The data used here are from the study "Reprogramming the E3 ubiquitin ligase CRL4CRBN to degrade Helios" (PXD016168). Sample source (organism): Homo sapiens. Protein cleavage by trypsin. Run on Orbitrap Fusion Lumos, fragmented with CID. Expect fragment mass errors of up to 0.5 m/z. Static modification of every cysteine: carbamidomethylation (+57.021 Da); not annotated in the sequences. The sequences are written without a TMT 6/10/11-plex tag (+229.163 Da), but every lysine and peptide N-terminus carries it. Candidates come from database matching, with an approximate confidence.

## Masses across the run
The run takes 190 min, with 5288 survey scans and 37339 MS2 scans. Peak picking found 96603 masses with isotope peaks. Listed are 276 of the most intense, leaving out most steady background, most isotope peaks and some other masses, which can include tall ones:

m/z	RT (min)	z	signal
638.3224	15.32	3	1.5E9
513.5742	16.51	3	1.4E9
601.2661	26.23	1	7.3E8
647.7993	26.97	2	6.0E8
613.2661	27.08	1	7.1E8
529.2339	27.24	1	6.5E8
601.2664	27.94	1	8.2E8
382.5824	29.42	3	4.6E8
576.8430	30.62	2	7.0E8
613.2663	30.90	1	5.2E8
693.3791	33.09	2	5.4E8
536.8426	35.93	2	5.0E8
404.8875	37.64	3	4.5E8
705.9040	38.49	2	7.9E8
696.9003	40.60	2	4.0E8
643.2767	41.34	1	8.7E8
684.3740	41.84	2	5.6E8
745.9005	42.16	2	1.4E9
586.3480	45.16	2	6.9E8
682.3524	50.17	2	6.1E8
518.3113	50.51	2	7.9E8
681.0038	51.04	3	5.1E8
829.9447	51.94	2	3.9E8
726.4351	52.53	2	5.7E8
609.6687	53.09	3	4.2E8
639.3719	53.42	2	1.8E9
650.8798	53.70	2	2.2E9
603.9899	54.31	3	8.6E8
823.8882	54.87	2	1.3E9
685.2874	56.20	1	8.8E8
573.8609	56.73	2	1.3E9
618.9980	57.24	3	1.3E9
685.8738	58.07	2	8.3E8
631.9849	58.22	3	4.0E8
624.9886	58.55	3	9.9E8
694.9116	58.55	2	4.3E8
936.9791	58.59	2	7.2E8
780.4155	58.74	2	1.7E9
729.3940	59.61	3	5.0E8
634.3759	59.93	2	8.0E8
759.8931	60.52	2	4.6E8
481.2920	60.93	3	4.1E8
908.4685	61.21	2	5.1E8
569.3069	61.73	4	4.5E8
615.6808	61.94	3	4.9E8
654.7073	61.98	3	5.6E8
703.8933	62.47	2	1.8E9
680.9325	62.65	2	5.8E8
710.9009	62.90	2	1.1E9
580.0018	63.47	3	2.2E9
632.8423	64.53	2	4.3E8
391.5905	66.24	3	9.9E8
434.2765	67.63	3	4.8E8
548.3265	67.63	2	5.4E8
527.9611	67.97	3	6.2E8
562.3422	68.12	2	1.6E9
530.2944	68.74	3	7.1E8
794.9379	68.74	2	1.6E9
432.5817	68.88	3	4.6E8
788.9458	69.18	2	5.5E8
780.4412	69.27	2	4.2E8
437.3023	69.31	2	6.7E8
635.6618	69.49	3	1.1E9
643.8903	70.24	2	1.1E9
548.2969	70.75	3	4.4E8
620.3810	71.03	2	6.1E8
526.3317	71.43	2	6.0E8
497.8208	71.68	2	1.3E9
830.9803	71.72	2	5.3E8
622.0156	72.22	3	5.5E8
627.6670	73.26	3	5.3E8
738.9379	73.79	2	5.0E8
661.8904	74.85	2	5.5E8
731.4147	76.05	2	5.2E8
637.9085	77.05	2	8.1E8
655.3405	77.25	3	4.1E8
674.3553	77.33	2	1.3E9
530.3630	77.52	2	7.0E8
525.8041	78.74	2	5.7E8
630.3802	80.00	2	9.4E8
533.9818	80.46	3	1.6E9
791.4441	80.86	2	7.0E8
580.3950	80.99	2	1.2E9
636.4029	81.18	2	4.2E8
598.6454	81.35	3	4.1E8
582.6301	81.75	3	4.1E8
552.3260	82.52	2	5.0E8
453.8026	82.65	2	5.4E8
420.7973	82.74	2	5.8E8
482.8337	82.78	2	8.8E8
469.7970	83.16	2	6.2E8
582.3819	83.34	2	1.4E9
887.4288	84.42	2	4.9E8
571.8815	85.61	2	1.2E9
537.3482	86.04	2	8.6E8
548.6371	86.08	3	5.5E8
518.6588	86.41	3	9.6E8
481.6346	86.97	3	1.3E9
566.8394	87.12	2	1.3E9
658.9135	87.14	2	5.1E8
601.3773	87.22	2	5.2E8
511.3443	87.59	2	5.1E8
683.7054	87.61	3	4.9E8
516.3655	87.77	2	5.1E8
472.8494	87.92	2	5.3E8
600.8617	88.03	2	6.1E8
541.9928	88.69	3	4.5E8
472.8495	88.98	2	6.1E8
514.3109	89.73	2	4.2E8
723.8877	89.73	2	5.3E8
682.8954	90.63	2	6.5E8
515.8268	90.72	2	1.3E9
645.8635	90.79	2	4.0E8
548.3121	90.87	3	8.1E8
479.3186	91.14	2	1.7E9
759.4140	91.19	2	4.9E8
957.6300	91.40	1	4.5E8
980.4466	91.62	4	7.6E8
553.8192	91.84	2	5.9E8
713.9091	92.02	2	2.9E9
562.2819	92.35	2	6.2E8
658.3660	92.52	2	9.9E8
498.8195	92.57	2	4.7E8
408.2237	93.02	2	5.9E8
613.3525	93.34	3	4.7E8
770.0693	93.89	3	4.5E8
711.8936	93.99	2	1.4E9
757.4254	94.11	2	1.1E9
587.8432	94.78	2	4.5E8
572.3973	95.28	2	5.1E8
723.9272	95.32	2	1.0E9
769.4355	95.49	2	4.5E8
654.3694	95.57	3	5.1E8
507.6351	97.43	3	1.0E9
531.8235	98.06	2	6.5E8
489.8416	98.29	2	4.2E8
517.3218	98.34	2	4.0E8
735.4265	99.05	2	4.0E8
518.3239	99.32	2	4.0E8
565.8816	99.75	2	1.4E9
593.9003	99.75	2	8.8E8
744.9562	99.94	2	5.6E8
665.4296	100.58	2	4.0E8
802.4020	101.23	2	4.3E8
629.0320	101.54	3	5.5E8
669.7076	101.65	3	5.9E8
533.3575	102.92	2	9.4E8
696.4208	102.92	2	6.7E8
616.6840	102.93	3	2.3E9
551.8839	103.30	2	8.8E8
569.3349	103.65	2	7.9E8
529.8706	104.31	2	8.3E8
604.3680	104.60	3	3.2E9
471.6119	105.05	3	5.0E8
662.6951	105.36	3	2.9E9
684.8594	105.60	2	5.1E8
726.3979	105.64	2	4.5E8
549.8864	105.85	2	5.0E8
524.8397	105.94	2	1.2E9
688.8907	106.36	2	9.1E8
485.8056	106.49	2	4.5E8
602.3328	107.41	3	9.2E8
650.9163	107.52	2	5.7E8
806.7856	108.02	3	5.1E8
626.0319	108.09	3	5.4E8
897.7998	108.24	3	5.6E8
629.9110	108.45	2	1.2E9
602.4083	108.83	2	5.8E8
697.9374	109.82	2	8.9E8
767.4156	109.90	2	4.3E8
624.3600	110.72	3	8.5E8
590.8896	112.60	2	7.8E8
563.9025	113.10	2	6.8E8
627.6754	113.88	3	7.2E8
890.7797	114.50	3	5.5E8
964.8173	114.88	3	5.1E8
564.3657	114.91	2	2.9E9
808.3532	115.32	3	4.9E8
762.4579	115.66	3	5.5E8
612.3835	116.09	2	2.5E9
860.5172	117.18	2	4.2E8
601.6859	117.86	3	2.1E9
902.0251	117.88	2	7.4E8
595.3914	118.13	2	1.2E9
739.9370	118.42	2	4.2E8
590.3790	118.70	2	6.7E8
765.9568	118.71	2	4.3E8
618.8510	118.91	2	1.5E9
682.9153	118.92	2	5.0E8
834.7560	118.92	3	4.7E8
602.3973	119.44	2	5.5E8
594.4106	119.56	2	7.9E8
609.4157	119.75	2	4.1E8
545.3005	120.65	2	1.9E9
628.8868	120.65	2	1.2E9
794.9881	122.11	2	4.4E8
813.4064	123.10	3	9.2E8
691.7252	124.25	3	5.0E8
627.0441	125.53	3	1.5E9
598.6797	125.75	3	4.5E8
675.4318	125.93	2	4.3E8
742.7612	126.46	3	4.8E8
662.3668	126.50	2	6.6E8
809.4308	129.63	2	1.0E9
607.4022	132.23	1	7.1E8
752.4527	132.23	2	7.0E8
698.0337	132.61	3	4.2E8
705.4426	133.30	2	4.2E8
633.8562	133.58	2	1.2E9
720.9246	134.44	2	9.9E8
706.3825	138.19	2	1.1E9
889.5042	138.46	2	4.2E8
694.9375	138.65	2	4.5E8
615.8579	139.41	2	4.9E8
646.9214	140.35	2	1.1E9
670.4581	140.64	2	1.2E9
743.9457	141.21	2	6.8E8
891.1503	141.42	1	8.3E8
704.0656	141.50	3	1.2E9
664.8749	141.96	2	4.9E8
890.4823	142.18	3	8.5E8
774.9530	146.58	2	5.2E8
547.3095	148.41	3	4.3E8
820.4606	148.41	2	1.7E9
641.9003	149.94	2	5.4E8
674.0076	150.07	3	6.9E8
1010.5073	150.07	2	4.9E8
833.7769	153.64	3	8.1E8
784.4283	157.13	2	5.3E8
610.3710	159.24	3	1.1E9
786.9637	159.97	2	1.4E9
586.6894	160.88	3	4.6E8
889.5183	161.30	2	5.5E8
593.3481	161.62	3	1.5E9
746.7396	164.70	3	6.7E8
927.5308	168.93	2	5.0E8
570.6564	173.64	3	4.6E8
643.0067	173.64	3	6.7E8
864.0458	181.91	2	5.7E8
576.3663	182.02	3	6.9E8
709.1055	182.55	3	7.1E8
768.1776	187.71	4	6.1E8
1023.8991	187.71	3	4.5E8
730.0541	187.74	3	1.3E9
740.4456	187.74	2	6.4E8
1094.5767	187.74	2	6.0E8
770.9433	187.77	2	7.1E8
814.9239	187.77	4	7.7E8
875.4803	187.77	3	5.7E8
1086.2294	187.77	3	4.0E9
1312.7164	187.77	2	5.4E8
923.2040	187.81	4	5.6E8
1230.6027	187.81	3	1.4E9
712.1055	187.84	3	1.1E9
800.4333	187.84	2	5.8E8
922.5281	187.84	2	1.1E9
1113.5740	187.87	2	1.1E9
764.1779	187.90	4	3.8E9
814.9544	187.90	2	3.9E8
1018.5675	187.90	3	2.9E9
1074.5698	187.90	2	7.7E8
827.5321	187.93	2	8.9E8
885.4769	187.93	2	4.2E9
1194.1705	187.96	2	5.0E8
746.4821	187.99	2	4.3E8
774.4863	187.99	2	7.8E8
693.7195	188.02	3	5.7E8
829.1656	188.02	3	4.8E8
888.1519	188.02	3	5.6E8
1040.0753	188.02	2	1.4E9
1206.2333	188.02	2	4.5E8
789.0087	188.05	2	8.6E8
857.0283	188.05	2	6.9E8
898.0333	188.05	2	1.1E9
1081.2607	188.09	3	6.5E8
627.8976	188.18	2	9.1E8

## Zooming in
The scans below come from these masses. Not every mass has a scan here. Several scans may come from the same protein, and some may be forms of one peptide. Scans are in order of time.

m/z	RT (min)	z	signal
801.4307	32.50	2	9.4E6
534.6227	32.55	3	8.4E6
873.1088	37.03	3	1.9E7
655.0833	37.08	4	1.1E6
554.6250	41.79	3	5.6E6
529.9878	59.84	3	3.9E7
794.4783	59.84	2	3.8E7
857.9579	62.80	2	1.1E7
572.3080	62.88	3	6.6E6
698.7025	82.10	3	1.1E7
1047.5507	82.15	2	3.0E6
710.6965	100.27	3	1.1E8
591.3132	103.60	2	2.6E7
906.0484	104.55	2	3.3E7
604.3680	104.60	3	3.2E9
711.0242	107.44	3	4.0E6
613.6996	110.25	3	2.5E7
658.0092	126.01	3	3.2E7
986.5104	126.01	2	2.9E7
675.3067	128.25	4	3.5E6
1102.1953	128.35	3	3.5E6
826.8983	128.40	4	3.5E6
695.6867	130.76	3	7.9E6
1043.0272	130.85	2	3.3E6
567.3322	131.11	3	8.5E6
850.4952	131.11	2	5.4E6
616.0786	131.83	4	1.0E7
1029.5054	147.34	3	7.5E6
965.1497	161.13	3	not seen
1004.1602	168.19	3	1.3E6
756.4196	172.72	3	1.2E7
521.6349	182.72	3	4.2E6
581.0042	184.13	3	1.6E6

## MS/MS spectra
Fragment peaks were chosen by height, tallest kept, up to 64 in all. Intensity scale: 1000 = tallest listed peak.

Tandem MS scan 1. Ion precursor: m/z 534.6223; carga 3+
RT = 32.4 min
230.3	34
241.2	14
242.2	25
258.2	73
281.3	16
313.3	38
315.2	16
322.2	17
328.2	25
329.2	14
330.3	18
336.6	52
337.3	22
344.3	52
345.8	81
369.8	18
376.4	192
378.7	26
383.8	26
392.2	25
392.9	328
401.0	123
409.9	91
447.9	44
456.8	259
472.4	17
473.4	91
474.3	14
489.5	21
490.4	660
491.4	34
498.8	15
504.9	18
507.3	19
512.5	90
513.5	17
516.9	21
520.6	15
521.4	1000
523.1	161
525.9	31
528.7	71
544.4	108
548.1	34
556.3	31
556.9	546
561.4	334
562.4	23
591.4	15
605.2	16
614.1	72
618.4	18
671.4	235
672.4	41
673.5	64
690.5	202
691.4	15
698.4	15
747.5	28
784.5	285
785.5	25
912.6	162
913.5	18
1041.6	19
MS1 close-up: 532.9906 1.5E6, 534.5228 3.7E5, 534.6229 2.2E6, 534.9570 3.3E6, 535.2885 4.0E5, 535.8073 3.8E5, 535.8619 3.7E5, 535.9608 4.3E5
Ion assignments:
- 376.4: y1+ +K
- 490.4: y2+ +N
- 561.4: y3+ +A
- 690.5: y4+ +E
- 345.8: y4++
- 409.9: y5++ +Q
- 344.3: b1+ +N
- 556.3: b3+ +PD
- 671.4: b4+ +D
- 784.5: b5+ +L
- 392.9: b5++
- 912.6: b6+ +Q
- 456.8: b6++
- 1041.6: b7+ +E
- 521.4: b7++
- 556.9: b8++ +A
- 614.1: b9++ +N
- 473.4: y2-NH3+
- 544.4: y3-NH3+
- 673.5: y4-NH3+
- 401.0: y5-H2O++
- 383.8: b5-H2O++
- 447.9: b6-H2O++
- 512.5: b7-H2O++
- 528.7: parent-H2O+++
- 474.3: y2-NH3+ M+1
- 491.4: y2+ M+1
- 562.4: y3+ M+1
- 691.4: y4+ M+1
- 785.5: b5+ M+1
- 913.5: b6+ M+1
Proposed peptides:
1) NPDDLQEANK (0.99)
Source protein: ADP-ribosylation factor-binding protein GGA3 (GGA3, Q9NZ52)

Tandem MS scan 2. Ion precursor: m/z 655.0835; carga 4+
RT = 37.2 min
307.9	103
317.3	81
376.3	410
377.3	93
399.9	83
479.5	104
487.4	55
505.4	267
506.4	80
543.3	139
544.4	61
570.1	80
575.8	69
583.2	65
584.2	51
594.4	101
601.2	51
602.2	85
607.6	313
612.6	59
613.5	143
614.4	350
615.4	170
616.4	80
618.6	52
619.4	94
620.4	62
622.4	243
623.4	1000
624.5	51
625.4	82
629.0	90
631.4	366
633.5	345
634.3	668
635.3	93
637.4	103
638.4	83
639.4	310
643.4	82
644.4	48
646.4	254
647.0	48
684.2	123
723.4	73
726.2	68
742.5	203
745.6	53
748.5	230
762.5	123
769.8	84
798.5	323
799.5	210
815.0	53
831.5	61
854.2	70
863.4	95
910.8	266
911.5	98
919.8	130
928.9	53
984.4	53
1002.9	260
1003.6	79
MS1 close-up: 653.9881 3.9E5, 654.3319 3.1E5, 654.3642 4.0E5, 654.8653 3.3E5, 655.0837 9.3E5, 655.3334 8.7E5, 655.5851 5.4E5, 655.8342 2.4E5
Ion assignments:
- 376.3: y1+ +K
- 505.4: y2+ +E
- 633.5: y3+ +Q
- 317.3: y3++
- 762.5: y4+ +E
- 726.2: y11++
- 910.8: y15++
- 1002.9: y17++ +PS
- 543.3: b3+ +AQN
- 614.4: b4+ +A
- 798.5: b6+ +PS
- 684.2: b12++
- 487.4: y2-H2O+
- 639.4: b11-H2O++
- 377.3: y1+ M+1
- 506.4: y2+ M+1
- 544.4: b3+ M+1
- 799.5: b6+ M+1
Proposed peptides:
1) AQNAPSPGQSQADSSSLEQEK (0.90)
Source protein: Myotubularin-related protein 5 (SBF1, O95248)

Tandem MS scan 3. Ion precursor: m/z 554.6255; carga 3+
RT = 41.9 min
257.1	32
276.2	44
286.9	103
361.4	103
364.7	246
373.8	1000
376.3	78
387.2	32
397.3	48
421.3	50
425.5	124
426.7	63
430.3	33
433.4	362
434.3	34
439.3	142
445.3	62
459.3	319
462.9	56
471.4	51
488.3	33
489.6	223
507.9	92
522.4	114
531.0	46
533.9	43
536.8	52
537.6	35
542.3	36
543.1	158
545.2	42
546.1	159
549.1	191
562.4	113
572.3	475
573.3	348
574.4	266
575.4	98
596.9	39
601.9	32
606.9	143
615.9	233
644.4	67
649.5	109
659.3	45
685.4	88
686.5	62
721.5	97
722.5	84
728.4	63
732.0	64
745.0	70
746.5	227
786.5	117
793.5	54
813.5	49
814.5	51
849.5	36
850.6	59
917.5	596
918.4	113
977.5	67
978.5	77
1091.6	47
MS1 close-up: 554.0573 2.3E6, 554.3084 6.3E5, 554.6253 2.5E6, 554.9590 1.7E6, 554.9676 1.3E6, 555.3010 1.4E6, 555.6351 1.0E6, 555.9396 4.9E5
Ion assignments:
- 572.3: y4+
- 286.9: y4++
- 685.4: y5+ +L
- 813.5: y6+ +Q
- 471.4: y7++ +Q
- 445.3: b2+ +QS
- 721.5: b4+ +EF
- 361.4: b4++
- 849.5: b5+ +Q
- 425.5: b5++
- 977.5: b6+ +Q
- 489.6: b6++
- 546.1: b7++ +L
Proposed peptides:
1) QSEFQQLPYHR (0.99)
Source protein: CCR4-NOT transcription complex subunit 1 (CNOT1, A5YKK6)

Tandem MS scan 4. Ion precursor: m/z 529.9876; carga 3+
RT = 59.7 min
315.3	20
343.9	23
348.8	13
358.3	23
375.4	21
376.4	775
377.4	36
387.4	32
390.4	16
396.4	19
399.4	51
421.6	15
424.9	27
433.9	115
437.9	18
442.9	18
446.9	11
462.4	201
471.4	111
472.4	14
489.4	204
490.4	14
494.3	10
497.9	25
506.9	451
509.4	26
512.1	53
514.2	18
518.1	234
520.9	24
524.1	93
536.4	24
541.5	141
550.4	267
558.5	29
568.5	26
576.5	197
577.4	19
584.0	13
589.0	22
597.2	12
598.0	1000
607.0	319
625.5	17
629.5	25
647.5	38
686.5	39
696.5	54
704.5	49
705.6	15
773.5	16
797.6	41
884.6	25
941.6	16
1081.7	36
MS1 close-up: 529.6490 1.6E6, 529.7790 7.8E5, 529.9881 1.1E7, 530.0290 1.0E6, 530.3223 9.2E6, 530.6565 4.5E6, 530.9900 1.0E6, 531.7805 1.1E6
Ion assignments:
- 376.4: y1+ +K
- 489.4: y2+ +L
- 576.5: y3+ +S
- 647.5: y4+ +A
- 704.5: y5+ +G
- 568.5: b3+ +QPL
- 696.5: b5+ +GA
- 797.6: b6+ +T
- 399.4: b6++
- 884.6: b7+ +S
- 941.6: b8+ +G
- 506.9: b9++ +A
- 607.0: b11++ +SL
- 629.5: y4-H2O+
- 686.5: y5-H2O+
- 387.4: y6-H2O++
- 433.9: b7-H2O++
- 462.4: b8-H2O++
- 497.9: b9-H2O++
- 1081.7: b10-H2O+
- 541.5: b10-H2O++
- 598.0: b11-H2O++
- 471.4: b8++ or y2-H2O+
- 550.4: b3-H2O+ or b10++
- 524.1: parent-H2O+++
- 377.4: y1+ M+1
- 490.4: y2+ M+1
- 577.4: y3+ M+1
- 705.6: y5+ M+1
Proposed peptides:
1) QPLGATSGASLK (0.99)
Source protein: Nuclear receptor coactivator 5 (NCOA5, Q9HCD5)

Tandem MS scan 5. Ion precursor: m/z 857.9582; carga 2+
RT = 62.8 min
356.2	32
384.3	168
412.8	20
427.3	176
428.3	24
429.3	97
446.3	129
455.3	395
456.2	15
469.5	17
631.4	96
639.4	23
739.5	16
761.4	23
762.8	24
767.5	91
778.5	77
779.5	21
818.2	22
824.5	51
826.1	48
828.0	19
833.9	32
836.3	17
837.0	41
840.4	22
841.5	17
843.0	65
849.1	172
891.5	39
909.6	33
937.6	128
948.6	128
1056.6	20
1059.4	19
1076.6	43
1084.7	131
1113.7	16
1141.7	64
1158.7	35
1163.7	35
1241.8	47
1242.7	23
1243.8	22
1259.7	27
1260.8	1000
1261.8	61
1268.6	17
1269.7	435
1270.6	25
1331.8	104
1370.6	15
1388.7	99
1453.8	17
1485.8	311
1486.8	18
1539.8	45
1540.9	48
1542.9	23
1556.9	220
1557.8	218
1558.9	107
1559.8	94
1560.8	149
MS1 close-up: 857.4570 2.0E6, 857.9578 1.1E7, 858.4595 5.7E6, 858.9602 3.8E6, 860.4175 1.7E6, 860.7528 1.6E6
Ion assignments:
- 446.3: y4+
- 631.4: y6+ +GQ
- 778.5: y7+ +F
- 891.5: y8+ +L
- 948.6: y9+ +G
- 1076.6: y10+ +Q
- 1163.7: y11+ +S
- 1260.8: y12+ +P
- 1331.8: y13+ +A
- 1388.7: y14+ +G
- 384.3: b2+ +PG
- 455.3: b3+ +A
- 639.4: b5+ +PS
- 767.5: b6+ +Q
- 824.5: b7+ +G
- 937.6: b8+ +L
- 1084.7: b9+ +F
- 1141.7: b10+ +G
- 1269.7: b11+ +Q
- 1453.8: b13+ +PS
- 1540.9: b14+ +S
- 429.3: y4-NH3+
- 761.4: y7-NH3+
- 356.2: a2+
- 427.3: a3+
- 909.6: a8+
- 1241.8: a11+
- 849.1: parent-H2O++
- 456.2: b3+ M+1
- 779.5: y7+ M+1
- 1261.8: y12+ M+1
- 1270.6: b11+ M+1
Proposed peptides:
1) PGAPSQGLFGQPSSR (0.99)
Source protein: Nuclear receptor coactivator 5 (NCOA5, Q9HCD5)

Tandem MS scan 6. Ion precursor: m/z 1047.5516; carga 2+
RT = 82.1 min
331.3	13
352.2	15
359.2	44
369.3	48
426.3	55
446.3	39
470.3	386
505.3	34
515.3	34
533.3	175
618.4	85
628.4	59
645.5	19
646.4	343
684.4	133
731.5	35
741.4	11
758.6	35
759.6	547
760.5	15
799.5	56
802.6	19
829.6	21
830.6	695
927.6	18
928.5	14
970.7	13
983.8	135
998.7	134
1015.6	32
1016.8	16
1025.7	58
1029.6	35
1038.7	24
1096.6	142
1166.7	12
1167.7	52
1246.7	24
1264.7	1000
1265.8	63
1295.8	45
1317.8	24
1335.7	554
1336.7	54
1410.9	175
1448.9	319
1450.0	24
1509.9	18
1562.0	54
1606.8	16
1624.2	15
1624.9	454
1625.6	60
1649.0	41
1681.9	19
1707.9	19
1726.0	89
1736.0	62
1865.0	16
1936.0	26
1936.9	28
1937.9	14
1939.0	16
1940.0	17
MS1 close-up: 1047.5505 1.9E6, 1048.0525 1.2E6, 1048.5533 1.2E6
Ion assignments:
- 369.3: y3+ +PPR
- 470.3: y4+ +T
- 684.4: y6+ +VD
- 799.5: y7+ +D
- 928.5: y8+ +E
- 1096.6: y10+ +PA
- 1167.7: y11+ +A
- 1264.7: y12+ +P
- 1335.7: y13+ +A
- 1448.9: y14+ +I
- 1562.0: y15+ +I
- 1649.0: y16+ +S
- 1736.0: y17+ +S
- 359.2: b1+ +E
- 446.3: b2+ +S
- 533.3: b3+ +S
- 646.4: b4+ +I
- 759.6: b5+ +I
- 830.6: b6+ +A
- 927.6: b7+ +P
- 998.7: b8+ +A
- 1166.7: b10+ +PA
- 1295.8: b11+ +E
- 1410.9: b12+ +D
- 1509.9: b13+ +V
- 1624.9: b14+ +D
- 1726.0: b15+ +T
- 1246.7: y12-H2O+
- 1317.8: y13-H2O+
- 515.3: b3-H2O+
- 628.4: b4-H2O+
- 1707.9: b15-H2O+
- 331.3: a1+
- 505.3: a3+
- 618.4: a4+
- 731.5: a5+
- 1038.7: parent-H2O++
- 760.5: b5+ M+1
- 1265.8: y12+ M+1
- 1336.7: y13+ M+1
- 1450.0: y14+ M+1
Proposed peptides:
1) ESSIIAPAPAEDVDTPPR (0.99)
Source protein: Histone-lysine N-methyltransferase EZH2 (EZH2, Q15910)

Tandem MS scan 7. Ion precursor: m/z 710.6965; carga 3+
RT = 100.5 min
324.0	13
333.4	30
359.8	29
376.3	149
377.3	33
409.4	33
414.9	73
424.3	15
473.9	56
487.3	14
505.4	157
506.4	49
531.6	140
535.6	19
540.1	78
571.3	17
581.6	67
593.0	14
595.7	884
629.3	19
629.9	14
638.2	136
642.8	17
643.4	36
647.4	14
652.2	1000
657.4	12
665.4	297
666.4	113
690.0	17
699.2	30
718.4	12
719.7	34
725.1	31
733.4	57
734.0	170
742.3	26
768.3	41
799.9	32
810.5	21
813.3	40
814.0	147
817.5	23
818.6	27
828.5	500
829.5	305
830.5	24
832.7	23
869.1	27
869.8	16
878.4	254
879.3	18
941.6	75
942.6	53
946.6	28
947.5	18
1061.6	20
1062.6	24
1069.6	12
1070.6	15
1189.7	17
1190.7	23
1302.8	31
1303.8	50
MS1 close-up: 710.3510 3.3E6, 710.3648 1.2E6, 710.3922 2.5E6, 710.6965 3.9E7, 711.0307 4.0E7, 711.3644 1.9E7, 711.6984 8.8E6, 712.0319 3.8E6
Ion assignments:
- 376.3: y1+ +K
- 505.4: y2+ +E
- 665.4: y3+ +C
- 333.4: y3++
- 828.5: y4+ +Y
- 414.9: y4++
- 941.6: y5+ +I
- 1069.6: y6+ +Q
- 424.3: b2+ +GH
- 571.3: b3+ +F
- 359.8: b4++ +F
- 817.5: b5+ +V
- 409.4: b5++
- 946.6: b6+ +E
- 473.9: b6++
- 1061.6: b7+ +D
- 531.6: b7++
- 1189.7: b8+ +Q
- 595.7: b8++
- 1302.8: b9+ +I
- 652.2: b9++
- 733.4: b10++ +Y
- 813.3: b11++ +C
- 878.4: b12++ +E
- 810.5: y4-H2O+
- 869.1: b12-H2O++
- 377.3: y1+ M+1
- 506.4: y2+ M+1
- 666.4: y3+ M+1
- 829.5: y4+ M+1
- 942.6: y5+ M+1
- 947.5: b6+ M+1
Proposed peptides:
1) GHFFVEDQIYCEK (0.99)
Source protein: PDZ and LIM domain protein 1 (PDLIM1, O00151)

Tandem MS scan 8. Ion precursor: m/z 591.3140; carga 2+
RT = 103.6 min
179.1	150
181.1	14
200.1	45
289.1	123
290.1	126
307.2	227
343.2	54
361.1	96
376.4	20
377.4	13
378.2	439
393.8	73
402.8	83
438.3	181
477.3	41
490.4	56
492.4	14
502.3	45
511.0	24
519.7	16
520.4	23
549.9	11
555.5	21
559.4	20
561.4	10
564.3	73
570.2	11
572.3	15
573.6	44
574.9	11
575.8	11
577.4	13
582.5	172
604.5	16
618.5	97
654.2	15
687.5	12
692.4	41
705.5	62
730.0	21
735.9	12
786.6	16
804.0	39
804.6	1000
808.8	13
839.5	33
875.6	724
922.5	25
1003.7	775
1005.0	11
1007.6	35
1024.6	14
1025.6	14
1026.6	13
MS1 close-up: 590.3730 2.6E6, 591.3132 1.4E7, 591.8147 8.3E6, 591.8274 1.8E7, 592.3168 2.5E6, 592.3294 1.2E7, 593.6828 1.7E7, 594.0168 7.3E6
Ion assignments:
- 179.1: y1+ +C
- 307.2: y2+ +Q
- 378.2: y3+ +A
- 477.3: y4+ +V
- 564.3: y5+ +S
- 692.4: y6+ +Q
- 839.5: y7+ +F
- 343.2: b1+ +L
- 490.4: b2+ +F
- 618.5: b3+ +Q
- 705.5: b4+ +S
- 804.6: b5+ +V
- 875.6: b6+ +A
- 1003.7: b7+ +Q
- 289.1: y2-H2O+
- 290.1: y2-NH3+
- 361.1: y3-NH3+
- 582.5: parent-H2O++
Proposed peptides:
1) LFQSVAQC (0.99)
Source protein: CCR4-NOT transcription complex subunit 1 (CNOT1, A5YKK6)

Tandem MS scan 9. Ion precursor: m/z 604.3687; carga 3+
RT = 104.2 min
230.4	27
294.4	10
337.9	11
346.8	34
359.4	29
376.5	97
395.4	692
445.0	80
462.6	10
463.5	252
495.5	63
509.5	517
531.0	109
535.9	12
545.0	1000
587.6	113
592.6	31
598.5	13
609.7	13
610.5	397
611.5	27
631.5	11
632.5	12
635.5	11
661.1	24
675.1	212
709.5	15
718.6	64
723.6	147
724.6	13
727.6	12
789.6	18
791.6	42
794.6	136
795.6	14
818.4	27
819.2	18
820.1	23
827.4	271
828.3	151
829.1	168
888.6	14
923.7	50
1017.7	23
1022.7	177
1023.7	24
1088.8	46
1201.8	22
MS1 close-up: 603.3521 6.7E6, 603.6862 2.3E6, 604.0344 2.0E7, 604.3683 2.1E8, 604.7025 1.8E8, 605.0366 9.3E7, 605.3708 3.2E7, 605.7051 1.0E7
Ion assignments:
- 376.5: y1+ +K
- 463.5: y2+ +S
- 610.5: y3+ +F
- 723.6: y4+ +I
- 794.6: y5+ +A
- 923.7: y6+ +E
- 1022.7: y7+ +V
- 587.6: b1+ +K
- 789.6: b3+ +SD
- 395.4: b3++
- 888.6: b4+ +V
- 445.0: b4++
- 1017.7: b5+ +E
- 509.5: b5++
- 1088.8: b6+ +A
- 545.0: b6++
- 1201.8: b7+ +I
- 675.1: b8++ +F
- 718.6: b9++ +S
- 359.4: y1-NH3+
- 611.5: y3+ M+1
- 724.6: y4+ M+1
- 795.6: y5+ M+1
- 1023.7: y7+ M+1
Proposed peptides:
1) KSDVEAIFSK (0.99)
Source protein: Heterogeneous nuclear ribonucleoproteins C1/C2 (HNRNPC, P07910) (or a close relative)

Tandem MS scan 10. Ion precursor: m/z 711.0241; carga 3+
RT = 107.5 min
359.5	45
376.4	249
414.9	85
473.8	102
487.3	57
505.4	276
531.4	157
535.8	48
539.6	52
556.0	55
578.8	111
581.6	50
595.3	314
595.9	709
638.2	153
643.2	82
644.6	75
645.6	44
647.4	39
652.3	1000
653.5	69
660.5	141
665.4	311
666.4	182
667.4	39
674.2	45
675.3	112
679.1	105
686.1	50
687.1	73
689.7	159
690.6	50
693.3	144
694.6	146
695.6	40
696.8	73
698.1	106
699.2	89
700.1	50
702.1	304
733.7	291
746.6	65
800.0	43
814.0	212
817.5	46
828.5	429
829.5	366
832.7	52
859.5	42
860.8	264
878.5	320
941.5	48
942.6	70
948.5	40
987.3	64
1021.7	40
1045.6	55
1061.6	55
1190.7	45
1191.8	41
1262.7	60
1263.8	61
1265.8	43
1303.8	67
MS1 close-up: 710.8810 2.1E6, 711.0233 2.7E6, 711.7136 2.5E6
Against scan 7, this peptide measures about 0.98 Da heavier. Recurring here: that scan's b10++, b12++, y1+, y2+, y3+, y4+, y4++ and y5+.
Ion assignments:
- 376.4: y1+ +K
- 505.4: y2+ +E
- 665.4: y3+ +C
- 828.5: y4+ +Y
- 414.9: y4++
- 941.5: y5+ +I
- 535.8: y6++ +Q(deam)
- 817.5: b5+
- 473.8: b6++ +E
- 1061.6: b7+ +D
- 531.4: b7++
- 1190.7: b8+ +Q(deam)
- 595.9: b8++
- 1303.8: b9+ +I
- 652.3: b9++
- 733.7: b10++ +Y
- 814.0: b11++ +C
- 878.5: b12++ +E
- 487.3: y2-H2O+
- 647.4: y3-H2O+
- 1191.8: b8+ M+1
Proposed peptides:
1) GHFFVEDQ(deam)IYCEK (0.98)
Source protein: PDZ and LIM domain protein 1 (PDLIM1, O00151)

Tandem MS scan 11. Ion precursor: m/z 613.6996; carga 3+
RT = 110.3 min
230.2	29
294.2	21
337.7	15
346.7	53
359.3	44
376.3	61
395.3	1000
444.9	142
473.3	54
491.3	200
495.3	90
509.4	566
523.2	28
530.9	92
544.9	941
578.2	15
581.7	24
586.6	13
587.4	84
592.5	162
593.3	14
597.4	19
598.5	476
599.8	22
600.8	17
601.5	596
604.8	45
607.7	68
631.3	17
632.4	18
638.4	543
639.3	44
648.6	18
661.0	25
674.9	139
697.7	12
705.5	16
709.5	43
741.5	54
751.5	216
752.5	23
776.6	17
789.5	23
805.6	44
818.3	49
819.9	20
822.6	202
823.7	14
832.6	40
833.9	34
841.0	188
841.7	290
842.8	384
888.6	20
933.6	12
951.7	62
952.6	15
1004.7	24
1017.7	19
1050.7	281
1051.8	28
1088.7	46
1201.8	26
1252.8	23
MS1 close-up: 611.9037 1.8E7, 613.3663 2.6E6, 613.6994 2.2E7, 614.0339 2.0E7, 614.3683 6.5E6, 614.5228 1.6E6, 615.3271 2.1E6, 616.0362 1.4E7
Relative to scan 9, this peptide measures about 27.99 Da heavier. Recurring here: scan 9's b3++, b4++, b5+, b5++, b6+, b6++, b7+ and b8++. Moved by the same mass: scan 9's y2+ to 491.3, y3+ to 638.4, y4+ to 751.5, y5+ to 822.6, y6+ to 951.7.
Ion assignments:
- 491.3: y2+ +S(fo)K
- 638.4: y3+ +F
- 751.5: y4+ +I
- 822.6: y5+ +A
- 951.7: y6+ +E
- 1050.7: y7+ +V
- 1252.8: y9+ +SD
- 587.4: b1+ +K
- 294.2: b1++
- 789.5: b3+ +SD
- 395.3: b3++
- 444.9: b4++ +V
- 1017.7: b5+ +E
- 509.4: b5++
- 1088.7: b6+ +A
- 544.9: b6++
- 1201.8: b7+ +I
- 601.5: b7++
- 674.9: b8++ +F
- 359.3: y1-NH3+
- 473.3: y2-H2O+
- 592.5: b7-H2O++
- 639.3: y3+ M+1
- 752.5: y4+ M+1
- 823.7: y5+ M+1
- 952.6: y6+ M+1
- 1051.8: y7+ M+1
Proposed peptides:
1) KSDVEAIFS(fo)K (0.90)
Source protein: Heterogeneous nuclear ribonucleoproteins C1/C2 (HNRNPC, P07910) (or a close relative)

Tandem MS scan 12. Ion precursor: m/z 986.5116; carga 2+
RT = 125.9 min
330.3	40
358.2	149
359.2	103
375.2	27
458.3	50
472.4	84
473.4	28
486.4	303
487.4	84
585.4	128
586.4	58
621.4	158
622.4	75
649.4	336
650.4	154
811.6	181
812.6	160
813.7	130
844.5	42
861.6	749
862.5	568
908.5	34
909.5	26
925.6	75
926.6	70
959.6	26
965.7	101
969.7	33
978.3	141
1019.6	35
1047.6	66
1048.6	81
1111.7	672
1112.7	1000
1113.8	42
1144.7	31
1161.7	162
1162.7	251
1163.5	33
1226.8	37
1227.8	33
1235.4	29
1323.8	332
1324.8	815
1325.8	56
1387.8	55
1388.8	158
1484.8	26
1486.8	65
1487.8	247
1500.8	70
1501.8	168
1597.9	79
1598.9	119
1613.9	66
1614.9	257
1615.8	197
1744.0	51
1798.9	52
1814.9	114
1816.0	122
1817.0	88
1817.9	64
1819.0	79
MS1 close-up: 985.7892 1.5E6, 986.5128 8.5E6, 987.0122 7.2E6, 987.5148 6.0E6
Ion assignments:
- 472.4: y4+
- 585.4: y5+ +I
- 811.6: y7+ +PE
- 925.6: y8+ +N
- 1111.7: y9+ +W
- 1226.8: y10+ +D
- 1323.8: y11+ +P
- 1486.8: y12+ +Y
- 1614.9: y13+ +Q
- 358.2: b1+ +Q
- 486.4: b2+ +Q
- 649.4: b3+ +Y
- 861.6: b5+ +PD
- 1047.6: b6+ +W
- 1161.7: b7+ +N
- 1387.8: b9+ +PE
- 1500.8: b10+ +I
- 1613.9: b11+ +L
- 908.5: y8-NH3+
- 1597.9: y13-NH3+
- 844.5: b5-NH3+
- 1144.7: b7-NH3+
- 330.3: a1+
- 458.3: a2+
- 621.4: a3+
- 1019.6: a6+
- 978.3: parent-NH3++
- 473.4: y4+ M+1
- 487.4: b2+ M+1
- 586.4: y5+ M+1
- 650.4: b3+ M+1
- 1227.8: y10+ M+1
- 1615.8: y13+ M+1
Proposed peptides:
1) QQYPDWNPEILPSR (0.99)
Source protein: Zinc finger protein 638 (ZNF638, Q14966)

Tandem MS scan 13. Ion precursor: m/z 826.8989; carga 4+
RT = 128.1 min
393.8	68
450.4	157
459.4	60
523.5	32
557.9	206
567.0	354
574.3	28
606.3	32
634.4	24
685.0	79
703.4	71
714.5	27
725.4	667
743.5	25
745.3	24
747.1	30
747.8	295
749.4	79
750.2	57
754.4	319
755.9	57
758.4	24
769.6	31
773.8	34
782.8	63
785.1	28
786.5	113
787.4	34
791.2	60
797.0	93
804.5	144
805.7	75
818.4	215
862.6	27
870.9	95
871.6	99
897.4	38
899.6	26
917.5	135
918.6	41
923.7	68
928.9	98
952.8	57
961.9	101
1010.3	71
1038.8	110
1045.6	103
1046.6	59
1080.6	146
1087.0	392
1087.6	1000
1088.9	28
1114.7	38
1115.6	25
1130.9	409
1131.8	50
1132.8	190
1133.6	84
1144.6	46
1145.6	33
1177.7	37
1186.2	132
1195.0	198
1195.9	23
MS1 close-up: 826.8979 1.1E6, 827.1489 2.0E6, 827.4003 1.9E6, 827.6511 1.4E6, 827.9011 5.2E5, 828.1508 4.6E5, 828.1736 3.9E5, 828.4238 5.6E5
Ion assignments:
- 450.4: y3+ +FQR
- 1087.6: y8+
- 870.9: y14++
- 928.9: y15++ +D
- 1010.3: y16++ +Y
- 1038.8: y17++ +G
- 1087.0: y18++ +P
- 725.4: y18+++
- 1130.9: y19++ +S
- 754.4: y19+++
- 1195.0: y20++ +Q
- 797.0: y20+++
- 574.3: b4+
- 703.4: b5+ +E
- 804.5: b6+ +T
- 917.5: b7+ +L
- 1045.6: b8+ +Q
- 1132.8: b9+ +S
- 567.0: b9++
- 786.5: b6-H2O+
- 899.6: b7-H2O+
- 1114.7: b9-H2O+
- 787.4: b6-H2O+ M+1
- 918.6: b7+ M+1
- 1046.6: b8+ M+1
- 1133.6: b9+ M+1
Proposed peptides:
1) GEASETLQSPGYDPSRPESFFQQSFQR (0.99)
Source protein: Membrane-associated tyrosine- and threonine-specific cdc2-inhibitory kinase (PKMYT1, Q99640)

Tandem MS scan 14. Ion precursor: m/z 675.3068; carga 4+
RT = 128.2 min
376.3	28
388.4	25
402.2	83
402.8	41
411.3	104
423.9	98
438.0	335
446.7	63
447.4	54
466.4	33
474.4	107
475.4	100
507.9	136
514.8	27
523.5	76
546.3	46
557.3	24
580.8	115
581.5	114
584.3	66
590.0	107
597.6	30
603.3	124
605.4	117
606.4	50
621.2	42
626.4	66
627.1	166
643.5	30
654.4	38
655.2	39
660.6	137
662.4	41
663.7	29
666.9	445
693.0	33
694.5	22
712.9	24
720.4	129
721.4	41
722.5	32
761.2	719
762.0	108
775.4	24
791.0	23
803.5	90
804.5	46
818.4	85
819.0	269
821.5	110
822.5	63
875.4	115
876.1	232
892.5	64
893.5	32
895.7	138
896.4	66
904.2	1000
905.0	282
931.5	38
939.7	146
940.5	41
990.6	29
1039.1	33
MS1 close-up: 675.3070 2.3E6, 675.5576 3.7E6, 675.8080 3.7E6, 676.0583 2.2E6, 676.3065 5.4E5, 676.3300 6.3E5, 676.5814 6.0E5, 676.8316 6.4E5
Ion assignments:
- 761.2: y11++
- 507.9: y11+++
- 818.4: y12++ +D
- 875.4: y13++ +N
- 904.2: y14++ +G
- 603.3: y14+++
- 939.7: y15++ +A
- 660.6: y16+++ +T
- 474.4: b2+ +MI
- 605.4: b3+ +M
- 720.4: b4+ +D
- 821.5: b5+ +T
- 892.5: b6+ +A
- 590.0: b9++ +GND
- 803.5: b5-H2O+
- 606.4: b3+ M+1
- 721.4: b4+ M+1
- 804.5: b5-H2O+ M+1
- 822.5: b5+ M+1
- 893.5: b6+ M+1
Proposed peptides:
1) MIMDTAGNDPYCFVEFHEHR (0.90)
Source protein: Cytotoxic granule associated RNA binding protein TIA1 (TIA1, P31483)

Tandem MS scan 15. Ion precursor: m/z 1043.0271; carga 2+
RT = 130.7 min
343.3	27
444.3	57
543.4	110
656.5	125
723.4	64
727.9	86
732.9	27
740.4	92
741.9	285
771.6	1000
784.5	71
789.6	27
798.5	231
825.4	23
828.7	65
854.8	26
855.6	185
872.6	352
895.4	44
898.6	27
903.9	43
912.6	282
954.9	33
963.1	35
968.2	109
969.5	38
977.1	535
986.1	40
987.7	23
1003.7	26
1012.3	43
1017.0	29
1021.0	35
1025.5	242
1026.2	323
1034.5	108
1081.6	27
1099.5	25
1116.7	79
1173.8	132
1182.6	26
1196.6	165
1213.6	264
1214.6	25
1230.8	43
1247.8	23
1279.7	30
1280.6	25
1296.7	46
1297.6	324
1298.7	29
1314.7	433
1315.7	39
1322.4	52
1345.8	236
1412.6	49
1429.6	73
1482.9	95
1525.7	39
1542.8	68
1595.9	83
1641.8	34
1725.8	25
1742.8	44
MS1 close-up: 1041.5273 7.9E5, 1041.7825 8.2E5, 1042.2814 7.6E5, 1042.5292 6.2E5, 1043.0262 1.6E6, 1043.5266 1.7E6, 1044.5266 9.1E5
Ion assignments:
- 740.4: y6+
- 1116.7: y10+
- 1213.6: y11+ +P
- 1314.7: y12+ +T
- 1429.6: y13+ +D
- 1542.8: y14+ +I
- 1641.8: y15+ +V
- 1742.8: y16+ +T
- 343.3: b1+ +L
- 444.3: b2+ +T
- 543.4: b3+ +V
- 656.5: b4+ +I
- 771.6: b5+ +D
- 872.6: b6+ +T
- 1173.8: b9+ +PGF
- 1230.8: b10+ +G
- 1345.8: b11+ +D
- 1482.9: b12+ +H
- 741.9: b12++
- 1595.9: b13+ +I
- 798.5: b13++
- 977.1: b16++ +NNE
- 723.4: y6-NH3+
- 895.4: y8-NH3+
- 1099.5: y10-NH3+
- 1196.6: y11-NH3+
- 1296.7: y12-H2O+
- 1297.6: y12-NH3+
- 1412.6: y13-NH3+
- 1525.7: y14-NH3+
- 1725.8: y16-NH3+
- 968.2: b16-H2O++
- 912.6: y8+ or b15++
- 1214.6: y11+ M+1
- 1298.7: y12-NH3+ M+1
- 1315.7: y12+ M+1
Proposed peptides:
1) LTVIDTPGFGDHINNEN (0.99)
Source protein: Septin-9 (SEPTIN9, Q9UHD8)

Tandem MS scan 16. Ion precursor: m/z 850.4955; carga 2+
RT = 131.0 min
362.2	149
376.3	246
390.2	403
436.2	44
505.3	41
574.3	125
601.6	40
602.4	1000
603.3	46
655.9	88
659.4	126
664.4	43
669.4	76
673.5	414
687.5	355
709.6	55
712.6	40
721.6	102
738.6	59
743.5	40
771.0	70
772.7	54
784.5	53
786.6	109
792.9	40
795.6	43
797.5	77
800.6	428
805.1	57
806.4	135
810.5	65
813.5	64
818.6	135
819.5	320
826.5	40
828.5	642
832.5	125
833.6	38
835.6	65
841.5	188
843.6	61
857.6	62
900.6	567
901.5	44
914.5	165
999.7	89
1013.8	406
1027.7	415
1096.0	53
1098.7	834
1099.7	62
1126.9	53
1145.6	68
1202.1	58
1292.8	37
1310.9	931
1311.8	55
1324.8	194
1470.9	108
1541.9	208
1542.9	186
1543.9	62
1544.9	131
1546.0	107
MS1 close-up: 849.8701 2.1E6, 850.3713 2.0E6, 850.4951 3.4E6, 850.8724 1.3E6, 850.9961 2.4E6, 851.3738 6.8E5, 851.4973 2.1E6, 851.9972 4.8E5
Ion assignments:
- 376.3: y1+ +K
- 505.3: y2+ +E
- 602.4: y3+ +P
- 673.5: y4+ +A
- 786.6: y5+ +L
- 843.6: y6+ +G
- 900.6: y7+ +G
- 1013.8: y8+ +L
- 1126.9: y9+ +I
- 1310.9: y11+ +PS
- 655.9: y11++
- 390.2: b1+ +C
- 574.3: b3+ +PS
- 687.5: b4+ +I
- 800.6: b5+ +L
- 857.6: b6+ +G
- 914.5: b7+ +G
- 1027.7: b8+ +L
- 1098.7: b9+ +A
- 1324.8: b11+ +PE
- 826.5: y6-NH3+
- 1292.8: y11-H2O+
- 669.4: b4-H2O+
- 362.2: a1+
- 659.4: a4+
- 999.7: a8+
- 841.5: parent-H2O++
- 603.3: y3+ M+1
- 901.5: y7+ M+1
- 1099.7: b9+ M+1
- 1311.8: y11+ M+1
Proposed peptides:
1) CPSILGGLAPEK (0.99)
Source protein: CCR4-NOT transcription complex subunit 1 (CNOT1, A5YKK6)

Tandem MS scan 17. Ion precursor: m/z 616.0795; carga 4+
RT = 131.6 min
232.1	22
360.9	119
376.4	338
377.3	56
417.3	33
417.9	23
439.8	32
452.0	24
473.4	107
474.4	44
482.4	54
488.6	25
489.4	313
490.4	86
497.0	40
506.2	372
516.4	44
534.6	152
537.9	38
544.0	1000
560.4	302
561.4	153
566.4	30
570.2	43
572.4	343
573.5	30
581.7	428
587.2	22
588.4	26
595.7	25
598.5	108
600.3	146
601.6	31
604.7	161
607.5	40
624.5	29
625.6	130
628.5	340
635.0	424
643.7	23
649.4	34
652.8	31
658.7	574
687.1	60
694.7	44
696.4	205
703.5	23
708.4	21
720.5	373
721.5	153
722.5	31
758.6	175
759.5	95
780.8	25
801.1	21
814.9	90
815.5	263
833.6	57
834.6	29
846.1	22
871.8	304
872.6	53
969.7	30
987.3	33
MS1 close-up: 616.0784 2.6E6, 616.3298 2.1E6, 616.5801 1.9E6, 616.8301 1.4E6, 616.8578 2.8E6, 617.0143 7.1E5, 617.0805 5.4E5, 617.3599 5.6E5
Ion assignments:
- 376.4: y1+ +K
- 489.4: y2+ +L
- 560.4: y3+ +A
- 720.5: y4+ +C
- 360.9: y4++
- 833.6: y5+ +I
- 708.4: b4+
- 758.6: b13++
- 506.2: b13+++
- 814.9: b14++ +L
- 544.0: b14+++
- 871.8: b15++ +I
- 581.7: b15+++
- 658.7: b17+++ +CA
- 696.4: b18+++ +L
- 635.0: y10++ or b16+++
- 377.3: y1+ M+1
- 490.4: y2+ M+1
- 721.5: y4+ M+1
- 834.6: y5+ M+1
Proposed peptides:
1) MSIFGHSM(ox)GGHGALICALK (0.95)
Source protein: S-formylglutathione hydrolase (ESD, P10768)

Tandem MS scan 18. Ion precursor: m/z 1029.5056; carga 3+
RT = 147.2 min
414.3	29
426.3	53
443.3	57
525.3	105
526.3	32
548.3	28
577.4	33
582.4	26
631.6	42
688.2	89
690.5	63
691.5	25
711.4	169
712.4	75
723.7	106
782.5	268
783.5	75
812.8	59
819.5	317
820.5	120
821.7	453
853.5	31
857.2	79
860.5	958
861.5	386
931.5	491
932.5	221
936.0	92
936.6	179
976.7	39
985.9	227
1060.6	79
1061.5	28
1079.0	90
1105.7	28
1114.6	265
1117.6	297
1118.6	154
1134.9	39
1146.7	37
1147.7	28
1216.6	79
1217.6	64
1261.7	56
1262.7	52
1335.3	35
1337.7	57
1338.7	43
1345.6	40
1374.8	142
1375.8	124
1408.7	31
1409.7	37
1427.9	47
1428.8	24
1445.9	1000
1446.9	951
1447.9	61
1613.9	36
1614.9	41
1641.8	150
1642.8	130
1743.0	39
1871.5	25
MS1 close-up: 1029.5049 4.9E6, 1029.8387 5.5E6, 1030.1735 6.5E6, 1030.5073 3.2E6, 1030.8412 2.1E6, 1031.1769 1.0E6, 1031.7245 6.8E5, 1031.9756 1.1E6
Ion assignments:
- 548.3: y4+
- 860.5: y7+ +PSQ
- 931.5: y8+ +A
- 1060.6: y9+ +E
- 1117.6: y10+ +G
- 1216.6: y11+ +V
- 1345.6: y12+ +E
- 1641.8: y15+ +PAQ
- 821.7: y15++
- 857.2: y16++ +A
- 1134.9: y21++
- 414.3: b2+ +AL
- 577.4: b3+ +Y
- 690.5: b4+ +L
- 819.5: b5+ +E
- 1146.7: b8+ +PTE
- 1261.7: b9+ +D
- 1374.8: b10+ +L
- 688.2: b10++
- 1445.9: b11+ +A
- 723.7: b11++
- 1613.9: b13+ +PA
- 936.0: b15++ +QE
- 985.9: b16++ +V
- 1079.0: b18++ +GE
- 1114.6: b19++ +A
- 1427.9: b11-H2O+
- 976.7: b16-H2O++
- 691.5: b4+ M+1
- 820.5: b5+ M+1
- 861.5: y7+ M+1
- 932.5: y8+ M+1
- 1061.5: y9+ M+1
- 1118.6: y10+ M+1
- 1147.7: b8+ M+1
- 1217.6: y11+ M+1
- 1262.7: b9+ M+1
- 1375.8: b10+ M+1
- 1428.8: b11-H2O+ M+1
- 1446.9: b11+ M+1
- 1614.9: b13+ M+1
- 1642.8: y15+ M+1
Proposed peptides:
1) ALYLEPTEDLAPAQEVGEAPSQEDER (0.99)
Source protein: Myotubularin-related protein 5 (SBF1, O95248)

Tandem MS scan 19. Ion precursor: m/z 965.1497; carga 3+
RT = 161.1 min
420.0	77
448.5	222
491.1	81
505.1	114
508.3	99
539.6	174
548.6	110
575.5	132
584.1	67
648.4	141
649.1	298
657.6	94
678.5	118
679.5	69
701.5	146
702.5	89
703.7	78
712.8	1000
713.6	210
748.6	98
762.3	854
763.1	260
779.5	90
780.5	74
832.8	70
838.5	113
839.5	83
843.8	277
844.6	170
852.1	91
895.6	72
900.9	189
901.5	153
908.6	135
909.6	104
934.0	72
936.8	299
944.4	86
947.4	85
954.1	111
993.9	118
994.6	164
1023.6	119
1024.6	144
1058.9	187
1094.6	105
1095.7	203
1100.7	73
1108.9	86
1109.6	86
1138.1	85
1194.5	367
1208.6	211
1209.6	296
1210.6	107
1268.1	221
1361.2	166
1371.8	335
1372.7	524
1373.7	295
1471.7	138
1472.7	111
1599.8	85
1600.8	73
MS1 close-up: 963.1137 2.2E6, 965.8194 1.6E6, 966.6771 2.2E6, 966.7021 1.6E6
Ion assignments:
- 508.3: y3+ +FWR
- 678.5: y5+ +GL
- 779.5: y6+ +T
- 908.6: y7+ +E
- 1023.6: y8+ +D
- 1094.6: y9+ +A
- 1208.6: y10+ +N
- 1371.8: y11+ +Y
- 701.5: b5+
- 838.5: b6+ +H
- 420.0: b6++
- 895.6: b7+ +G
- 448.5: b7++
- 505.1: b8++ +L
- 1095.7: b9+ +S
- 548.6: b9++
- 584.1: b10++ +A
- 648.4: b11++ +E
- 712.8: b12++ +Q
- 762.3: b13++ +V
- 843.8: b14++ +Y
- 900.9: b15++ +N
- 993.9: b17++ +AD
- 1108.9: b19++ +ET
Proposed peptides:
1) SLAAEHGLSAEQVYNADETGLFWR (0.99)
Source protein: Isoform 2 of Jerky protein homolog (JRK, O75564-2) (or a close relative)

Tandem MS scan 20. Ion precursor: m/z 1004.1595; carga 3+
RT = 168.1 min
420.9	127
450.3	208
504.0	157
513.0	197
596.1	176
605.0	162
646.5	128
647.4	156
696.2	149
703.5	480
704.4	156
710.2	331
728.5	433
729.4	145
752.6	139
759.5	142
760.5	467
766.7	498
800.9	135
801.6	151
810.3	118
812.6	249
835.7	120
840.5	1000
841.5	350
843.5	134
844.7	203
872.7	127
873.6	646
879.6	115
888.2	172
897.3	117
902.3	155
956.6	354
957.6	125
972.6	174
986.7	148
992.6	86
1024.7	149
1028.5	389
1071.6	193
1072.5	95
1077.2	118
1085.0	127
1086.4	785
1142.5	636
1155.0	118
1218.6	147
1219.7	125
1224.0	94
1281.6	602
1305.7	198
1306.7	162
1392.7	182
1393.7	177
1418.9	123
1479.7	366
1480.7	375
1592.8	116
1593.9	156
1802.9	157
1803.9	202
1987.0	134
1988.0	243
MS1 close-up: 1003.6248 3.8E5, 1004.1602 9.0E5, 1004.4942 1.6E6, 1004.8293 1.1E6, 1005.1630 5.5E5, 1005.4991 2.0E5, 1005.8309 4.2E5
Ion assignments:
- 450.3: y3+ +FQR
- 728.5: y5+ +YD
- 843.5: y6+ +D
- 956.6: y7+ +L
- 1071.6: y8+ +D
- 1218.6: y9+ +F
- 1305.7: y10+ +S
- 1392.7: y11+ +S
- 1479.7: y12+ +S
- 1592.8: y13+ +L
- 1802.9: y15+ +PL
- 902.3: y15++
- 1987.0: y17+ +PS
- 1086.4: y19++ +PS
- 1155.0: y20++ +H
- 703.5: b5+
- 840.5: b6+ +H
- 420.9: b6++
- 1024.7: b8+ +PS
- 513.0: b8++
- 605.0: b10++ +PS
- 710.2: b12++ +PL
- 766.7: b13++ +L
- 810.3: b14++ +S
- 897.3: b16++ +SS
- 1028.5: b18++ +FD
- 1085.0: b19++ +L
- 1142.5: b20++ +D
- 1224.0: b21++ +Y
- 1077.2: y19-H2O++
- 800.9: b14-H2O++
- 888.2: b16-H2O++
- 812.6: a6+
- 844.7: b15-H2O++ or y14-H2O++
- 1418.9: b24++ or b12+
- 704.4: b5+ M+1
- 729.4: y5+ M+1
- 841.5: b6+ M+1
- 957.6: y7+ M+1
- 1072.5: y8+ M+1
- 1219.7: y9+ M+1
- 1306.7: y10+ M+1
- 1393.7: y11+ M+1
- 1480.7: y12+ M+1
- 1803.9: y15+ M+1
Proposed peptides:
1) GSVTEHPSPSPLLSSSFDLDYDFQR (0.99)
Source protein: Heterogeneous nuclear ribonucleoproteins C1/C2 (HNRNPC, P07910)

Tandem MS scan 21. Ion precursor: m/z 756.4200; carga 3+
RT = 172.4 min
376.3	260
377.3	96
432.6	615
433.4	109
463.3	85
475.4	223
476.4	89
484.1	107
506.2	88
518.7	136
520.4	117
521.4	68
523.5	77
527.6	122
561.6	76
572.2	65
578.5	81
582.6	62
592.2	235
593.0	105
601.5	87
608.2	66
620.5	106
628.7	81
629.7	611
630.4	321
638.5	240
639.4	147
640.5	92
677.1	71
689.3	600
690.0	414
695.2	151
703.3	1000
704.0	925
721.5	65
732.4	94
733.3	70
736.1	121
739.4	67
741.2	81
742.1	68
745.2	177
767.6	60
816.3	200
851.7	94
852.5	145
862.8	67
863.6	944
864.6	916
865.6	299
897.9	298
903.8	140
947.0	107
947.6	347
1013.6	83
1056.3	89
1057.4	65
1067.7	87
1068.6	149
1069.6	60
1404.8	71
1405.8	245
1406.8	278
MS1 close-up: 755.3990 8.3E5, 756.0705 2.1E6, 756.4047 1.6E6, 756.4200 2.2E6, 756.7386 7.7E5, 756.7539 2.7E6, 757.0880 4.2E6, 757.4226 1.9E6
Ion assignments:
- 376.3: y1+ +K
- 475.4: y2+ +V
- 638.5: y3+ +Y
- 863.6: y5+ +PQ
- 432.6: y5++
- 1067.7: y7+ +GF
- 721.5: b4+
- 852.5: b5+ +M
- 484.1: b6++ +N
- 527.6: b7++ +S
- 629.7: b9++ +FG
- 1404.8: b10+ +F
- 703.3: b10++
- 620.5: b9-H2O++ or y3-H2O+
- 476.4: y2+ M+1
Proposed peptides:
1) QIHLMNSFGFPQYVK (0.99)
Source protein: Origin recognition complex subunit 4 (ORC4, O43929)

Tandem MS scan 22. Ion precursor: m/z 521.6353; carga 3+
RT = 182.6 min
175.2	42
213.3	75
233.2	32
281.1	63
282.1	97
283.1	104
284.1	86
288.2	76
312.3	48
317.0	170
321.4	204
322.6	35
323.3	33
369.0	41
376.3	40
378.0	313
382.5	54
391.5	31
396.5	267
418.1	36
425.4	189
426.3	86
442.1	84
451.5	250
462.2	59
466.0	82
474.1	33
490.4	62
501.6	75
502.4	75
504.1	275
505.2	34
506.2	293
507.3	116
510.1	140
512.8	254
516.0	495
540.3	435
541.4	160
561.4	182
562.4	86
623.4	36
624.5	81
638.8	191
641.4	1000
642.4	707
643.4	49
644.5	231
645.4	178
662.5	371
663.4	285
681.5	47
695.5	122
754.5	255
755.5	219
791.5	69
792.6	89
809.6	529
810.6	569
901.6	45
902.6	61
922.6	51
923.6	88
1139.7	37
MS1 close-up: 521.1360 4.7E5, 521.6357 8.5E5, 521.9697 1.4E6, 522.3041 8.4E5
Ion assignments:
- 175.2: y1+ +R
- 288.2: y2+ +I
- 425.4: y3+ +H
- 213.3: y3++
- 540.3: y4+ +D
- 641.4: y5+ +T
- 321.4: y5++
- 754.5: y6+ +I
- 378.0: y6++
- 901.6: y7+ +F
- 451.5: y7++
- 490.4: b2+ +FI
- 561.4: b3+ +A
- 662.5: b4+ +T
- 809.6: b5+ +F
- 922.6: b6+ +I
- 512.8: b7++ +T
- 638.8: b9++ +DH
- 623.4: y5-H2O+
- 312.3: y5-H2O++
- 644.5: b4-H2O+
- 791.5: b5-H2O+
- 396.5: b5-H2O++ or y10+++
- 516.0: parent-H2O+++
- 541.4: y4+ M+1
- 562.4: b3+ M+1
Proposed peptides:
1) FIATFITDHIR (0.99)
Source protein: S-formylglutathione hydrolase (ESD, P10768)

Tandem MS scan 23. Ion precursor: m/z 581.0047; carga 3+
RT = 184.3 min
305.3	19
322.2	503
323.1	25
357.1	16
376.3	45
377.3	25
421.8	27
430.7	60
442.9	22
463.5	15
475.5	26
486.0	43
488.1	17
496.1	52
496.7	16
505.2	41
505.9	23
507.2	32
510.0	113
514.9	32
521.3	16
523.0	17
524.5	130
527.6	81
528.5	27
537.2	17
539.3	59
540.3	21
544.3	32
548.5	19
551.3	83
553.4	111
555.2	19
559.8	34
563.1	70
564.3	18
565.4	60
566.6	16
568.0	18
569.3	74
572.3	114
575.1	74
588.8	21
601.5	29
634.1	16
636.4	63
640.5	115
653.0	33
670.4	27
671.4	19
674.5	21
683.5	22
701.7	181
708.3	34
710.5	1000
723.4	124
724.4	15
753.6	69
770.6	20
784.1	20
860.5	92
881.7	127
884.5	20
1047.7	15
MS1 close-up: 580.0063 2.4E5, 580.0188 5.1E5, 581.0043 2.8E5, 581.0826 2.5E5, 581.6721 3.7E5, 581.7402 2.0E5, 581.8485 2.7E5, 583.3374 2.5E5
Ion assignments:
- 322.2: y2+ +FR
- 565.4: y4+ +QD
- 636.4: y5+ +A
- 723.4: y6+ +S
- 860.5: y7+ +H
- 430.7: y7++
- 551.3: y9++ +LQ
- 527.6: b3+ +LLA
- 640.5: b4+ +I
- 753.6: b5+ +L
- 881.7: b6+ +Q
- 510.0: b7++ +H
- 553.4: b8++ +S
- 653.0: b10++ +AQ
- 710.5: b11++ +D
- 784.1: b12++ +F
- 701.7: b11-H2O++
- 528.5: b3+ M+1
- 724.4: y6+ M+1
Proposed peptides:
1) LLAILQHSAQDFR (0.99)
Source protein: Cullin-9 (CUL9, Q8IWT3)

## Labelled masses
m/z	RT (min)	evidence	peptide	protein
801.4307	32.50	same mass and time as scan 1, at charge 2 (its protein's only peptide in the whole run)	NPDDLQEANK	GGA3 (rests on one peptide)
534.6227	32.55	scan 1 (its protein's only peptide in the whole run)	NPDDLQEANK	GGA3 (rests on one peptide)
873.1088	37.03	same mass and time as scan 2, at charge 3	AQNAPSPGQSQADSSSLEQEK	SBF1
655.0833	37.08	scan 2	AQNAPSPGQSQADSSSLEQEK	SBF1
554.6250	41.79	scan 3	QSEFQQLPYHR	CNOT1
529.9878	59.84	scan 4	QPLGATSGASLK	NCOA5
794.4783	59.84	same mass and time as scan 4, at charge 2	QPLGATSGASLK	NCOA5
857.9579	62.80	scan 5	PGAPSQGLFGQPSSR	NCOA5
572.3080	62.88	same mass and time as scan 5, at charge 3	PGAPSQGLFGQPSSR	NCOA5
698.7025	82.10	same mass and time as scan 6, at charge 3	ESSIIAPAPAEDVDTPPR	EZH2
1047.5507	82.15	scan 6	ESSIIAPAPAEDVDTPPR	EZH2
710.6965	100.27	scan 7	GHFFVEDQIYCEK	PDLIM1
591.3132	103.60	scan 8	LFQSVAQC	CNOT1
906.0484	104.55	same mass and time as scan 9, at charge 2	KSDVEAIFSK	HNRNPC (or a close relative)
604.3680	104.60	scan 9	KSDVEAIFSK	HNRNPC (or a close relative)
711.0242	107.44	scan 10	GHFFVEDQ(deam)IYCEK	PDLIM1
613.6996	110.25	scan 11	KSDVEAIFS(fo)K	HNRNPC (or a close relative)
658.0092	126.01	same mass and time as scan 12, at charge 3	QQYPDWNPEILPSR	ZNF638
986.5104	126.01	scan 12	QQYPDWNPEILPSR	ZNF638
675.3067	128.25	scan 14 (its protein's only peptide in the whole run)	MIMDTAGNDPYCFVEFHEHR	TIA1 (rests on one peptide)
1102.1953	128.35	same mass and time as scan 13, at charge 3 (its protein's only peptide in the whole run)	GEASETLQSPGYDPSRPESFFQQSFQR	PKMYT1 (rests on one peptide)
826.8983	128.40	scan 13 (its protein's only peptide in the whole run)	GEASETLQSPGYDPSRPESFFQQSFQR	PKMYT1 (rests on one peptide)
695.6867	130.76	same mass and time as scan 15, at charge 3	LTVIDTPGFGDHINNEN	SEPTIN9
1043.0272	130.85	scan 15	LTVIDTPGFGDHINNEN	SEPTIN9
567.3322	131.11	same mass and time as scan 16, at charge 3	CPSILGGLAPEK	CNOT1
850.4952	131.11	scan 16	CPSILGGLAPEK	CNOT1
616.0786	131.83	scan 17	MSIFGHSM(ox)GGHGALICALK	ESD
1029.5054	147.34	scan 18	ALYLEPTEDLAPAQEVGEAPSQEDER	SBF1
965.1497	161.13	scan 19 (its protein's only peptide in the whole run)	SLAAEHGLSAEQVYNADETGLFWR	JRK (or a close relative) (rests on one peptide)
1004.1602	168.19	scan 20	GSVTEHPSPSPLLSSSFDLDYDFQR	HNRNPC
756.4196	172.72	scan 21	QIHLMNSFGFPQYVK	ORC4
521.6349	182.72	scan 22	FIATFITDHIR	ESD
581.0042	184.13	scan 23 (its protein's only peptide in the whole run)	LLAILQHSAQDFR	CUL9 (rests on one peptide)

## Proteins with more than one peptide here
- Scans 2 and 18: 2 peptides of Myotubularin-related protein 5 (SBF1, O95248). These scans cover residues 697-722 and 1224-1244 of its 1868 residues.
- Scans 3, 8 and 16: 3 peptides of CCR4-NOT transcription complex subunit 1 (CNOT1, A5YKK6). These scans cover residues 624-635, 1982-1992 and 2352-2359 of its 2376 residues.
- Scans 4 and 5: 2 peptides of Nuclear receptor coactivator 5 (NCOA5, Q9HCD5). These scans cover residues 389-400 and 501-515 of its 579 residues.
- Scans 9, 11 and 20: 2 peptides of Heterogeneous nuclear ribonucleoproteins C1/C2 (HNRNPC, P07910). These scans cover residues 30-39 and 106-130 of its 306 residues. 1 of the peptides could also come from a close relative.
- Scans 17 and 22: 2 peptides of S-formylglutathione hydrolase (ESD, P10768). These scans cover residues 143-161 and 264-274 of its 282 residues.